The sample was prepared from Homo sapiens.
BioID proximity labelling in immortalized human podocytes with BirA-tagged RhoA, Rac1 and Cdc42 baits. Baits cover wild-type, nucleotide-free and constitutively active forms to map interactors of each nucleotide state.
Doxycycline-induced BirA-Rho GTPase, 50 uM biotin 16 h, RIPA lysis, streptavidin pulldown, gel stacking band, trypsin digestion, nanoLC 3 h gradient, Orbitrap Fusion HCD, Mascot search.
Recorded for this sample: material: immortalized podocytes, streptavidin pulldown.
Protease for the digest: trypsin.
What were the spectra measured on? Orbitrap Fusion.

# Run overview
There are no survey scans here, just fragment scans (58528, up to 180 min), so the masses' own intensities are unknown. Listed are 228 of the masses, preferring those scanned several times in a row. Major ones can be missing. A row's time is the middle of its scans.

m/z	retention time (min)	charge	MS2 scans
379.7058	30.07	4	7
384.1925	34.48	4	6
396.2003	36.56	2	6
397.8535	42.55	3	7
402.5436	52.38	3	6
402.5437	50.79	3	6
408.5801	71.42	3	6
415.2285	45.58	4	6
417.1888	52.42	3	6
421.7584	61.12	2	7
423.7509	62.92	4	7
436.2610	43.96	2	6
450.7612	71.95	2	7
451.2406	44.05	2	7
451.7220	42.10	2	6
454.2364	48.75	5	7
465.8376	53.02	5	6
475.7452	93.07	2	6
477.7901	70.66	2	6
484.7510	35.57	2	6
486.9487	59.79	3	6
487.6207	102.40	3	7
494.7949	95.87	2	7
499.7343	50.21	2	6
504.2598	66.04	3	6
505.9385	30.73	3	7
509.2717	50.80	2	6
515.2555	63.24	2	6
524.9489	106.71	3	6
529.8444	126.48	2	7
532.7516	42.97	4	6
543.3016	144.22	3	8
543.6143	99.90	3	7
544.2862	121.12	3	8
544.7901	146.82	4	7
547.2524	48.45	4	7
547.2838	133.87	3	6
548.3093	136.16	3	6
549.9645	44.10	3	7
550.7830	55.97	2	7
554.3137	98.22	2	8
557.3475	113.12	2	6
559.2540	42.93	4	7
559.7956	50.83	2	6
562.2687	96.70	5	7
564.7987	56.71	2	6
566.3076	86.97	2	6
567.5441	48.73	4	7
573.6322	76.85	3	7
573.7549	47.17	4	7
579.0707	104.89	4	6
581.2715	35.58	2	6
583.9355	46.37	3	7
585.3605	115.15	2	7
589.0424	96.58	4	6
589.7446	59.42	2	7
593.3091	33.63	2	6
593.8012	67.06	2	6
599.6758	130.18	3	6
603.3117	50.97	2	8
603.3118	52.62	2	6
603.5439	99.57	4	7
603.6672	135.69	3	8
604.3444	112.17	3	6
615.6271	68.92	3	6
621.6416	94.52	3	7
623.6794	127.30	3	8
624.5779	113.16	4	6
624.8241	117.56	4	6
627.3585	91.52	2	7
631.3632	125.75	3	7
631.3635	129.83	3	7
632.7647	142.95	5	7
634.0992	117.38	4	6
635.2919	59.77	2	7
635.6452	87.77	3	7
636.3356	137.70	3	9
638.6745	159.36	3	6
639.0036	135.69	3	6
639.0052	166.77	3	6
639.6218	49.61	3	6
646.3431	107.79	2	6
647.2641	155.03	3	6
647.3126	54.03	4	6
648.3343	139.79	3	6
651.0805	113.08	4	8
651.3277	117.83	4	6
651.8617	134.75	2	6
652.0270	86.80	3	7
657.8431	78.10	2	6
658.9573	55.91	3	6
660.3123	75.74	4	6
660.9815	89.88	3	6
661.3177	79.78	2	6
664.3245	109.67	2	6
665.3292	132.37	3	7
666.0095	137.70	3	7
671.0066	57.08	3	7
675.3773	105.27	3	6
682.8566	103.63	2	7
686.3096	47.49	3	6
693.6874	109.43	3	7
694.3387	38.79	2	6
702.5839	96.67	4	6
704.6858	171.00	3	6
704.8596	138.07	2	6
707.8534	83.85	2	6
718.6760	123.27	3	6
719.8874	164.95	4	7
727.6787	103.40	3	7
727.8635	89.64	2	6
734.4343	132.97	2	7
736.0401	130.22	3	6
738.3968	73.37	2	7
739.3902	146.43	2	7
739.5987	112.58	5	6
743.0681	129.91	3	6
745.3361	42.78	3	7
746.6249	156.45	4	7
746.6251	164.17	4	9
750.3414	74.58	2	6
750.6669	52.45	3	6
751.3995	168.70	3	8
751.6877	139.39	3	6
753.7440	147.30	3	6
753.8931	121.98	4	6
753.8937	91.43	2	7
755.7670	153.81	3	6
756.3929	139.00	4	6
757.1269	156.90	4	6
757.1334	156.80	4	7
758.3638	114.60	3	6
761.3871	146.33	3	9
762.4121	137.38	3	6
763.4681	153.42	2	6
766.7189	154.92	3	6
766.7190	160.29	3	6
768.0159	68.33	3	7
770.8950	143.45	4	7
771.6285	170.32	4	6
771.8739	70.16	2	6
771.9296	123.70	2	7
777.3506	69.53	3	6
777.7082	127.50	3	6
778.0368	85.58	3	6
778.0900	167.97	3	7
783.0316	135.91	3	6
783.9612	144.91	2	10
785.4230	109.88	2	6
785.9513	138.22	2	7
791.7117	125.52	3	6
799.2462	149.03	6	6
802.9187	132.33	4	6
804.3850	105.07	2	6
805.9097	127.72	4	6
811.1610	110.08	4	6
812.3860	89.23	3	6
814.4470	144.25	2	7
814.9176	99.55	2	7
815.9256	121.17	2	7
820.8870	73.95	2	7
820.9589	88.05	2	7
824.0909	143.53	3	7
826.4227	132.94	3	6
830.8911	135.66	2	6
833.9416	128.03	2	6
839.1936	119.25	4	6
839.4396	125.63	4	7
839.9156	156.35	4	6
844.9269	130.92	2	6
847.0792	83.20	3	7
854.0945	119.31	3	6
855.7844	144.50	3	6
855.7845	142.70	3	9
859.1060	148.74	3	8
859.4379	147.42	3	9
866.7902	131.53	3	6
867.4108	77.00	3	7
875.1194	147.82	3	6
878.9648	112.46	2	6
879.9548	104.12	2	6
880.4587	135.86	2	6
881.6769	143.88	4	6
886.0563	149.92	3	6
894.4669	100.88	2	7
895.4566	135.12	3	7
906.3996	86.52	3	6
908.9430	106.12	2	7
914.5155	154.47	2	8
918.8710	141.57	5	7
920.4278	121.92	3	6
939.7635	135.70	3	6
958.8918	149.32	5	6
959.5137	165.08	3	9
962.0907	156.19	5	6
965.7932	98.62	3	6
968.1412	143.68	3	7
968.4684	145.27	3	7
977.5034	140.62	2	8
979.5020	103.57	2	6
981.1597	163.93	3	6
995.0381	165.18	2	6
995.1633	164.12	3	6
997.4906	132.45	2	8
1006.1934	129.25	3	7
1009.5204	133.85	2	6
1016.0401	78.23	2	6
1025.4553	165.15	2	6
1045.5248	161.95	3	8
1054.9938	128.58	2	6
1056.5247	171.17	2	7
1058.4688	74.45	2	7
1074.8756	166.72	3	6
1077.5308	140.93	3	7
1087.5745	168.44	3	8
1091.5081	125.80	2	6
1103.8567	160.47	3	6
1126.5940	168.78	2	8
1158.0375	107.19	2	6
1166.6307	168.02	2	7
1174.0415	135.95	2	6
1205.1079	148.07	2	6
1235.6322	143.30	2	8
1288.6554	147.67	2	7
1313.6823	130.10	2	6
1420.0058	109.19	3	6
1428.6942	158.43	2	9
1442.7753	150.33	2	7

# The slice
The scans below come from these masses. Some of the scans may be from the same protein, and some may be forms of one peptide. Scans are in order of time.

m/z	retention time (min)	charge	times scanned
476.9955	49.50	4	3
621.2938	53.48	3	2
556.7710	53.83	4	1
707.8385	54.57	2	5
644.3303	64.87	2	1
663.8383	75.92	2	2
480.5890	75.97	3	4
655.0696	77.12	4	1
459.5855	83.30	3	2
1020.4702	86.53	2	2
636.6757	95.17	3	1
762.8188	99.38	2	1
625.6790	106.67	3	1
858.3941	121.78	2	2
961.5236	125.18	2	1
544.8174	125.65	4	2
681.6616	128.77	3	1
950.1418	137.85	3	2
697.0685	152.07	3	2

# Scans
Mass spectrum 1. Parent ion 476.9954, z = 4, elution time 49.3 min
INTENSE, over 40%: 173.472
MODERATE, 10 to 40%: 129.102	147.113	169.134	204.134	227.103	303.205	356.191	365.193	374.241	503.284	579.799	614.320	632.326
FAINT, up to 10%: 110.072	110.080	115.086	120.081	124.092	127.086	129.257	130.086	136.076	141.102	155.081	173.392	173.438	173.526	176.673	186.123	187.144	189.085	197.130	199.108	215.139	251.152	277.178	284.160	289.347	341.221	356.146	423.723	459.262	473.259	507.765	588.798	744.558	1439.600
Sequences that fit:
  KFSKEEPVSSGPEEAVGK, 99%
From: Nucleolar protein 56 (NOP56, O00567)
Peak identities: 147.11: y1, 204.13: y2, 303.21: y3, 374.24: y4, 503.28: y5, 632.33: y6, 365.19: y7++, 423.72: b7++, 473.26: b8++, 588.80: b11++, 129.10: y1-H2O, 130.09: y1-NH3, 186.12: y2-H2O, 614.32: y6-H2O, 356.19: y7-H2O++, 507.77: b9-H2O++, 579.80: b11-H2O++, 284.16: int PVS, 356.15: int EEP, 120.08: F immonium

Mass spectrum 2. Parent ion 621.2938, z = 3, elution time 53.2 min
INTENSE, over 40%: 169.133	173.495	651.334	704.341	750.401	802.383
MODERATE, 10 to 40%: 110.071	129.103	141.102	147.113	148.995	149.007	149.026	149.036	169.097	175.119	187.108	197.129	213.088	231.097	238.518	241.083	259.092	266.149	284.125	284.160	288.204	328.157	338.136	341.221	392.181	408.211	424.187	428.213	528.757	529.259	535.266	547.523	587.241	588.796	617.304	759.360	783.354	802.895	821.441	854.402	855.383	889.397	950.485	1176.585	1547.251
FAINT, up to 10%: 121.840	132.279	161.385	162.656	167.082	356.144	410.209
Sequences that fit:
  EEPVSSGPEEAVGK[Carboxymethyl]SSSK, 75%
From: Nucleolar protein 56 (NOP56, O00567), if the peptide is right
Peak identities: 147.11: y1, 408.21: y4, 651.33: y6, 750.40: y7, 821.44: y8, 950.49: y9, 1176.59: y11, 588.80: y11++, 617.30: y12++, 704.34: y14++, 535.27: y16+++, 259.09: b2, 356.14: b3, 783.35: b8, 129.10: y1-H2O, 241.08: b2-H2O, 338.14: b3-H2O, 231.10: a2, 169.10: int VS-H2O, 169.13: int PV-CO, 187.11: int VS, 197.13: int PV, 266.15: int PVS-H2O, 284.13: int GPE, 284.16: int PVS, 428.21: int PVSSG

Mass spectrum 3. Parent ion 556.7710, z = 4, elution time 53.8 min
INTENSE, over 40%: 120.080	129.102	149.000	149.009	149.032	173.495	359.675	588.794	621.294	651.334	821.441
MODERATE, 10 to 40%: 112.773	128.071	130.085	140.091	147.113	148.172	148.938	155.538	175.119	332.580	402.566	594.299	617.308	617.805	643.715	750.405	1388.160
Sequences that fit:
  FSKEEPVSSGPEEAVGK[Carboxymethyl]SSSK, 35%
From: Nucleolar protein 56 (NOP56, O00567), if the peptide is right
Peak identities: 147.11: y1, 651.33: y6, 750.41: y7, 821.44: y8, 588.79: y11++, 617.31: y12++, 621.29: b5, 359.68: b6++, 129.10: y1-H2O, 130.09: y1-NH3, 120.08: F immonium, 617.81: y12++ isotope

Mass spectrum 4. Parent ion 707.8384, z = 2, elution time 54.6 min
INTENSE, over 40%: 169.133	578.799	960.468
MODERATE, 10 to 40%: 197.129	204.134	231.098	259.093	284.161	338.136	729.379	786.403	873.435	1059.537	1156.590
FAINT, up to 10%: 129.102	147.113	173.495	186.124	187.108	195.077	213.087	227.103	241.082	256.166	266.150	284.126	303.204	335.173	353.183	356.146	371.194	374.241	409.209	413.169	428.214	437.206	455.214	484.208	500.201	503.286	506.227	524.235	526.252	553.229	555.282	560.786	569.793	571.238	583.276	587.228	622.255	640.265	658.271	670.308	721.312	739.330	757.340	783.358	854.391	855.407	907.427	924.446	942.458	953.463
Compared with scan 1, this peptide measures about 490.29 Da lighter. The peaks in common include scan 1's y1, y2, y3, y4 and y5.
Sequences that fit:
  EEPVSSGPEEAVGK, 99%
From: Nucleolar protein 56 (NOP56, O00567)
Peak identities: 147.11: y1, 204.13: y2, 303.20: y3, 374.24: y4, 503.29: y5, 729.38: y7, 786.40: y8, 873.44: y9, 960.47: y10, 1059.54: y11, 1156.59: y12, 578.80: y12++, 259.09: b2, 356.15: b3, 455.21: b4, 783.36: b8, 129.10: y1-H2O, 186.12: y2-H2O, 187.11: y2-NH3, 428.21: y9-H2O++, 942.46: y10-H2O, 569.79: y12-H2O++, 241.08: b2-H2O, 338.14: b3-H2O, 437.21: b4-H2O, 524.24: b5-H2O, 231.10: a2, 169.13: int PV-CO, 197.13: int PV, 227.10: int EP, 266.15: int PVS-H2O, 284.13: int GPE, 284.16: int PVS, 371.19: int PVSS, 413.17: int GPEE, 526.25: int PEEAV, 583.28: int PEEAVG

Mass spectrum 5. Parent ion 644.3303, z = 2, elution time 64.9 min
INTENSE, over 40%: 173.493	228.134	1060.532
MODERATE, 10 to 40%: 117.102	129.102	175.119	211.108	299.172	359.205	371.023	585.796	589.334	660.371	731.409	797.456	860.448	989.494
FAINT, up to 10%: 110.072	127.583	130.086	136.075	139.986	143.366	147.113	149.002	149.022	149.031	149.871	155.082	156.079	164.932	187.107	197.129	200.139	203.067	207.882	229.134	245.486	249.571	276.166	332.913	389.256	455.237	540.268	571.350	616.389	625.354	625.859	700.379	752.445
Sequences that fit:
  VQAEEAAAEITR, 99%
From: Nucleolar protein 56 (NOP56, O00567)
Peak identities: 175.12: y1, 276.17: y2, 389.26: y3, 589.33: y5, 660.37: y6, 731.41: y7, 860.45: y8, 989.49: y9, 1060.53: y10, 228.13: b2, 299.17: b3, 585.80: y11-H2O++, 211.11: b2-NH3, 200.14: a2

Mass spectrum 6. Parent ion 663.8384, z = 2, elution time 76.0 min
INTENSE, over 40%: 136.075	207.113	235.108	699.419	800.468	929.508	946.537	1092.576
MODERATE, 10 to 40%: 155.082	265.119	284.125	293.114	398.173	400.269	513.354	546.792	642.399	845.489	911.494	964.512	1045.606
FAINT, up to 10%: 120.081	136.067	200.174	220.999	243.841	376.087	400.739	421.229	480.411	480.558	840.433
Sequences that fit:
  SFYETGEIPRK, 99%
From: Nucleolar protein 56 (NOP56, O00567)
Peak identities: 400.27: y3, 513.35: y4, 642.40: y5, 699.42: y6, 800.47: y7, 400.74: y7++, 929.51: y8, 1092.58: y9, 546.79: y9++, 235.11: b2, 398.17: b3, 911.49: y8-H2O, 207.11: a2, 265.12: int YE-CO, 293.11: int YE, 120.08: F immonium, 136.08: Y immonium

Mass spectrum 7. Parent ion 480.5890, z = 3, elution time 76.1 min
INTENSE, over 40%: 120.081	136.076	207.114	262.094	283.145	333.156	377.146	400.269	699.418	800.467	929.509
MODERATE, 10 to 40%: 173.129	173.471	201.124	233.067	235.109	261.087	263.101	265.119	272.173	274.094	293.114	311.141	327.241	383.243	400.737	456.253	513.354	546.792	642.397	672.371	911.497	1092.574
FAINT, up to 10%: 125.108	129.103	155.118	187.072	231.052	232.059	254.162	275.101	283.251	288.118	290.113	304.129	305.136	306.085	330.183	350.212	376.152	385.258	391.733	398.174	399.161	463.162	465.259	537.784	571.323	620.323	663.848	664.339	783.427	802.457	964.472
Relative to scan 6, the neutral mass is about 113.08 Da heavier. The peaks in common include that scan's y4, y5, y6, y7, y7++, y8, y9 and y9++.
Sequences that fit:
  LSFYETGEIPRK, 99%
From: Nucleolar protein 56 (NOP56, O00567)
Peak identities: 400.27: y3, 513.35: y4, 642.40: y5, 699.42: y6, 350.21: y6++, 800.47: y7, 400.74: y7++, 929.51: y8, 465.26: y8++, 1092.57: y9, 546.79: y9++, 620.32: y10++, 201.12: b2, 129.10: y1-H2O, 383.24: y3-NH3, 391.73: y7-H2O++, 911.50: y8-H2O, 456.25: y8-H2O++, 537.78: y9-H2O++, 330.18: b3-H2O, 173.13: a2, 187.07: int GE, 207.11: int SF-CO, 235.11: int SF, 254.16: int PR, 265.12: int YE-CO, 283.15: int FY-CO, 288.12: int ETG, 293.11: int YE, 311.14: int FY, 398.17: int SFY, 120.08: F immonium, 136.08: Y immonium

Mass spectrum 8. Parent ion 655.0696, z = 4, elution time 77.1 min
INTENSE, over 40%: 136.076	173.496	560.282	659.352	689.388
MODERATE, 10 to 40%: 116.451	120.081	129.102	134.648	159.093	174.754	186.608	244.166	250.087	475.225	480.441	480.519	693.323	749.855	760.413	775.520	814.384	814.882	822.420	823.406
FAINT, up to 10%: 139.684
Sequences that fit:
  KSFSKEELM[Oxidation]SSDLEETAGSTSIPK, 90%
From: Nucleolar protein 56 (NOP56, O00567)
Peak identities: 244.17: y2, 689.39: y7, 760.41: y8, 560.28: y11++, 693.32: b12++, 749.86: b13++, 814.38: b14++, 129.10: y1-H2O, 120.08: F immonium, 814.88: b14++ isotope

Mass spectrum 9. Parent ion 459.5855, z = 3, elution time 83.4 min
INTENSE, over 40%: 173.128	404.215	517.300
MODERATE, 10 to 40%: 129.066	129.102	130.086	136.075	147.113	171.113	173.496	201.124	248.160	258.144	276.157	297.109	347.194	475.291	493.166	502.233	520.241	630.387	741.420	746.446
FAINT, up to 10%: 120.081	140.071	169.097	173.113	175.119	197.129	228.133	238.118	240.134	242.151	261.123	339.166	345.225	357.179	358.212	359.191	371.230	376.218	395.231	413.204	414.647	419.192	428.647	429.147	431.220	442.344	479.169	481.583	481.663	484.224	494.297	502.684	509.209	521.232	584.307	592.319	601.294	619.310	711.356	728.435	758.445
Sequences that fit:
  YPASTVQILGAEK, 99%
From: Nucleolar protein 56 (NOP56, O00567)
Peak identities: 147.11: y1, 276.16: y2, 347.19: y3, 404.22: y4, 517.30: y5, 630.39: y6, 758.45: y7, 261.12: b2, 419.19: b4, 520.24: b5, 619.31: b6, 129.10: y1-H2O, 130.09: y1-NH3, 258.14: y2-H2O, 741.42: y7-NH3, 502.23: b5-H2O, 601.29: b6-H2O, 242.15: int LGA, 357.18: int PAST, 359.19: int ASTV, 584.31: int PASTVQ, 136.08: Y immonium

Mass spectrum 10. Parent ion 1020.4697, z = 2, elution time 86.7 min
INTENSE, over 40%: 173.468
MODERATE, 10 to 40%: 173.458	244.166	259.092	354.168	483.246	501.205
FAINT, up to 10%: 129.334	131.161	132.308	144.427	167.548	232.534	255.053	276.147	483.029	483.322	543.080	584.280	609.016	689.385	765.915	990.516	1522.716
Sequences that fit:
  EELM[Oxidation]SSDLEETAGSTSIPK, 60%
From: Nucleolar protein 56 (NOP56, O00567), if the peptide is right
Peak identities: 244.17: y2, 689.39: y7, 990.52: y10, 259.09: b2, 354.17: b3-H2O, 501.21: b4-H2O

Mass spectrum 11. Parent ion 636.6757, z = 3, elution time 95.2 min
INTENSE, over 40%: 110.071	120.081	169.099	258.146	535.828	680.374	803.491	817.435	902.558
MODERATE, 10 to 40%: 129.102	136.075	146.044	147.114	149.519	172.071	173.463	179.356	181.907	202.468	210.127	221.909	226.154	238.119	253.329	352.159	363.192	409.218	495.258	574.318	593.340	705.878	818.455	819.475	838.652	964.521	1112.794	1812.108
Sequences that fit:
  GNTPKYGLIFHSTFIGR, 90%
From: Nucleolar protein 56 (NOP56, O00567)
Peak identities: 593.34: y5, 680.37: y6, 817.44: y7, 409.22: y7++, 705.88: y12++, 818.46: y14++, 172.07: b2, 352.16: b4-H2O, 110.07: H immonium, 120.08: F immonium, 136.08: Y immonium

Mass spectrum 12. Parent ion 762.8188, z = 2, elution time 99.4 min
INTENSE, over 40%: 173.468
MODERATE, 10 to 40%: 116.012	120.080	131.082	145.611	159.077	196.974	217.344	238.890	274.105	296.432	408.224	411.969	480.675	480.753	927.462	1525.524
Sequences that fit:
  SADC[Carboxymethyl]YNEIYNFK, 90%
From: Transmembrane protein 87A (TMEM87A, Q8NBN3)
Peak identities: 408.22: y3, 927.46: y7, 159.08: b2, 274.11: b3, 131.08: a2, 120.08: F immonium

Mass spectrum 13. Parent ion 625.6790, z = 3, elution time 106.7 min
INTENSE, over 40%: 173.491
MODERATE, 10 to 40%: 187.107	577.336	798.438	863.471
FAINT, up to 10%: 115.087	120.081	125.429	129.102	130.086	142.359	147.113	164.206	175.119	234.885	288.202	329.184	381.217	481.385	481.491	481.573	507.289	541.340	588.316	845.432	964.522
Sequences that fit:
  AAK[Carboxymethyl]VLEQLTGQTPVFSK, 70%
From: Large ribosomal subunit protein uL5 (RPL11, P62913), if the peptide is right
Peak identities: 147.11: y1, 381.22: y3, 577.34: y5, 863.47: y8, 964.52: y9, 329.18: b3, 541.34: b5, 798.44: b7, 129.10: y1-H2O, 130.09: y1-NH3, 115.09: a2, 120.08: F immonium

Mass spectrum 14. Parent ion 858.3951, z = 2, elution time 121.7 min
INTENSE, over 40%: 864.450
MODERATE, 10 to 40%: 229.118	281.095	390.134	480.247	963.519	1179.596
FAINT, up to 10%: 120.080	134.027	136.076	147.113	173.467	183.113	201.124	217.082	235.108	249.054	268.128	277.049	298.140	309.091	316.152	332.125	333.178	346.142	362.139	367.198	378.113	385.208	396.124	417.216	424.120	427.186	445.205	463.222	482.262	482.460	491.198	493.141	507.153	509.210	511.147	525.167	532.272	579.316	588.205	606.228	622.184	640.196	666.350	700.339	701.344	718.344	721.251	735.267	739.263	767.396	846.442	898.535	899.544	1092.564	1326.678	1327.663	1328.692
Sequences that fit:
  IDC[Carboxymethyl]FSEVPTSVFGEK, 99%
From: Nucleolar protein 56 (NOP56, O00567)
Peak identities: 147.11: y1, 333.18: y3, 480.25: y4, 579.32: y5, 666.35: y6, 767.40: y7, 864.45: y8, 963.52: y9, 482.26: y9++, 1092.56: y10, 1179.60: y11, 229.12: b2, 390.13: b3, 316.15: y3-NH3, 463.22: y4-NH3, 846.44: y8-H2O, 606.23: b5-H2O, 735.27: b6-H2O, 201.12: a2, 362.14: a3, 217.08: int SE, 235.11: int FS, 249.05: int DC[Carboxymethyl]-CO, 277.05: int DC[Carboxymethyl], 281.10: int C[Carboxymethyl]F-CO, 309.09: int C[Carboxymethyl]F, 378.11: int C[Carboxymethyl]FS-H2O, 385.21: int VPTS, 396.12: int C[Carboxymethyl]FS, 424.12: int DC[Carboxymethyl]F, 511.15: int DC[Carboxymethyl]FS, 525.17: int C[Carboxymethyl]FSE, 120.08: F immonium

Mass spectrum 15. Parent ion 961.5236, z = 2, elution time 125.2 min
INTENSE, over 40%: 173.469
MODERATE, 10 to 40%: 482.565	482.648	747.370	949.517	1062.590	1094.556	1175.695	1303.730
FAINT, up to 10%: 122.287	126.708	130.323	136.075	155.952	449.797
Sequences that fit:
  YPASTVQILGAEK[Carboxymethyl]ALFR, 35%
From: Nucleolar protein 56 (NOP56, O00567), if the peptide is right
Peak identities: 949.52: y8, 1062.59: y9, 1175.70: y10, 1303.73: y11, 747.37: b7, 136.08: Y immonium

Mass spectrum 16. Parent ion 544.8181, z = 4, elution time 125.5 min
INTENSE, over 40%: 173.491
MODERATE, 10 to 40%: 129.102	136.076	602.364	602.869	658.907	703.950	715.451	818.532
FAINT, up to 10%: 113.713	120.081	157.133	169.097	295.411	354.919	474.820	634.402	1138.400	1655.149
Sequences that fit:
  YPASTVQILGAEKALFRALK, 90%
From: Nucleolar protein 56 (NOP56, O00567)
Peak identities: 634.40: y5, 818.53: y7, 602.36: y11++, 658.91: y12++, 715.45: y13++, 129.10: y1-H2O, 120.08: F immonium, 136.08: Y immonium

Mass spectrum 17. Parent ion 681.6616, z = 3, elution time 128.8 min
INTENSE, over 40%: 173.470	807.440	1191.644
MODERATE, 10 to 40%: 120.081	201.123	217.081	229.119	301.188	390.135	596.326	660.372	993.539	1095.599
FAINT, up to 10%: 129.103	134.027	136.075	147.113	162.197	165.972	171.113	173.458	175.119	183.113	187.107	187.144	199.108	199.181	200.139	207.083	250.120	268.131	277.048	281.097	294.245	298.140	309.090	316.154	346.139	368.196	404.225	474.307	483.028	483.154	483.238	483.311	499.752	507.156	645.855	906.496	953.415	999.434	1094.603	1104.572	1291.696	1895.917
Relative to scan 14, this peptide measures about 327.19 Da heavier. Recurring here: that scan's b2 and b3. Shifted by that mass: that scan's y1 to 474.31 (y3 here), y3 to 660.37 (y5 here), y4 to 807.44 (y6 here), y6 to 993.54 (y8 here), y7 to 1094.60 (y9 here).
Sequences that fit:
  IDC[Carboxymethyl]FSEVPTSVFGEK[Carboxymethyl]LR, 75%
From: Nucleolar protein 56 (NOP56, O00567), if the peptide is right
Peak identities: 175.12: y1, 474.31: y3, 660.37: y5, 807.44: y6, 404.23: y6++, 993.54: y8, 1094.60: y9, 1191.64: y10, 596.33: y10++, 645.86: y11++, 229.12: b2, 390.14: b3, 201.12: a2, 171.11: int PT-CO, 187.11: int SV, 199.11: int PT, 217.08: int SE, 277.05: int DC[Carboxymethyl], 281.10: int C[Carboxymethyl]F-CO, 298.14: int EK[Carboxymethyl]-H2O, 309.09: int C[Carboxymethyl]F, 316.15: int EK[Carboxymethyl], 120.08: F immonium

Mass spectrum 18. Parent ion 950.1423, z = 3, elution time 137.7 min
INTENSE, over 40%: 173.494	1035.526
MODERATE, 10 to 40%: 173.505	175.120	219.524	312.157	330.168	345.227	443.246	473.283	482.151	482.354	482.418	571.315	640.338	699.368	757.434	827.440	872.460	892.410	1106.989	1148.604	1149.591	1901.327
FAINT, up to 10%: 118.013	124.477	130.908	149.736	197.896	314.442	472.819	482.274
Sequences that fit:
  VTELQQQPLC[Carboxymethyl]TSVNTIYDNAVQGLR, 99%
From: Leucine-rich repeat-containing protein 59 (LRRC59, Q96AG4)
Peak identities: 175.12: y1, 345.23: y3, 473.28: y4, 757.43: y7, 872.46: y8, 1035.53: y9, 1148.60: y10, 330.17: b3, 443.25: b4, 571.32: b5, 699.37: b6, 827.44: b7, 312.16: b3-H2O

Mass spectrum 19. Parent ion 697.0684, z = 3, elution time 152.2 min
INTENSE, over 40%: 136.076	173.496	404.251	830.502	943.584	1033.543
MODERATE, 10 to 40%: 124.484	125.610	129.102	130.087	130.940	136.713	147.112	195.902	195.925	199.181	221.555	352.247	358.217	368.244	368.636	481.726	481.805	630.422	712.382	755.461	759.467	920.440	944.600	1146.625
Sequences that fit:
  YKGESVQGALILAELLSAVK, 90%
From: Transmembrane protein 87A (TMEM87A, Q8NBN3)
Peak identities: 147.11: y1, 404.25: y4, 630.42: y6, 759.47: y7, 830.50: y8, 943.58: y9, 920.44: b9, 1033.54: b10, 1146.63: b11, 129.10: y1-H2O, 130.09: y1-NH3, 136.08: Y immonium

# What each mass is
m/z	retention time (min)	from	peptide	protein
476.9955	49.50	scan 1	KFSKEEPVSSGPEEAVGK	NOP56
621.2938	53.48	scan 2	EEPVSSGPEEAVGK[Carboxymethyl]SSSK (uncertain)	NOP56, if the peptide is right
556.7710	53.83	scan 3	FSKEEPVSSGPEEAVGK[Carboxymethyl]SSSK (only a guess)	NOP56, if the peptide is right
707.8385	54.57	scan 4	EEPVSSGPEEAVGK	NOP56
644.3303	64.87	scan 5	VQAEEAAAEITR	NOP56
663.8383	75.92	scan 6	SFYETGEIPRK	NOP56
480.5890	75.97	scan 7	LSFYETGEIPRK	NOP56
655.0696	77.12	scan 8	KSFSKEELM[Oxidation]SSDLEETAGSTSIPK	NOP56
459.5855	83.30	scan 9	YPASTVQILGAEK	NOP56
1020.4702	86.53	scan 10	EELM[Oxidation]SSDLEETAGSTSIPK (uncertain)	NOP56, if the peptide is right
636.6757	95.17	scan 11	GNTPKYGLIFHSTFIGR	NOP56
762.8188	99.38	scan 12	SADC[Carboxymethyl]YNEIYNFK	TMEM87A
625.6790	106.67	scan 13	AAK[Carboxymethyl]VLEQLTGQTPVFSK (uncertain)	RPL11, if the peptide is right
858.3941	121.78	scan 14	IDC[Carboxymethyl]FSEVPTSVFGEK	NOP56
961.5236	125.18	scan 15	YPASTVQILGAEK[Carboxymethyl]ALFR (only a guess)	NOP56, if the peptide is right
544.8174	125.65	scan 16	YPASTVQILGAEKALFRALK	NOP56
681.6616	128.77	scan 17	IDC[Carboxymethyl]FSEVPTSVFGEK[Carboxymethyl]LR (uncertain)	NOP56, if the peptide is right
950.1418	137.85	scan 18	VTELQQQPLC[Carboxymethyl]TSVNTIYDNAVQGLR	LRRC59
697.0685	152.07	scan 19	YKGESVQGALILAELLSAVK	TMEM87A

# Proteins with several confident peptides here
- Scans 1, 4, 5, 6, 7, 8, 9, 11, 14 and 16: 10 peptides of Nucleolar protein 56 (NOP56, O00567). These scans cover residues 321-340, 343-359, 382-396, 405-416, 426-437, 510-533 and 561-578 of its 594 residues. Scans 2, 3, 10, 15 and 17 may belong here too.
- Scans 12 and 19: 2 peptides of Transmembrane protein 87A (TMEM87A, Q8NBN3). These scans cover residues 86-97 and 285-304 of its 555 residues.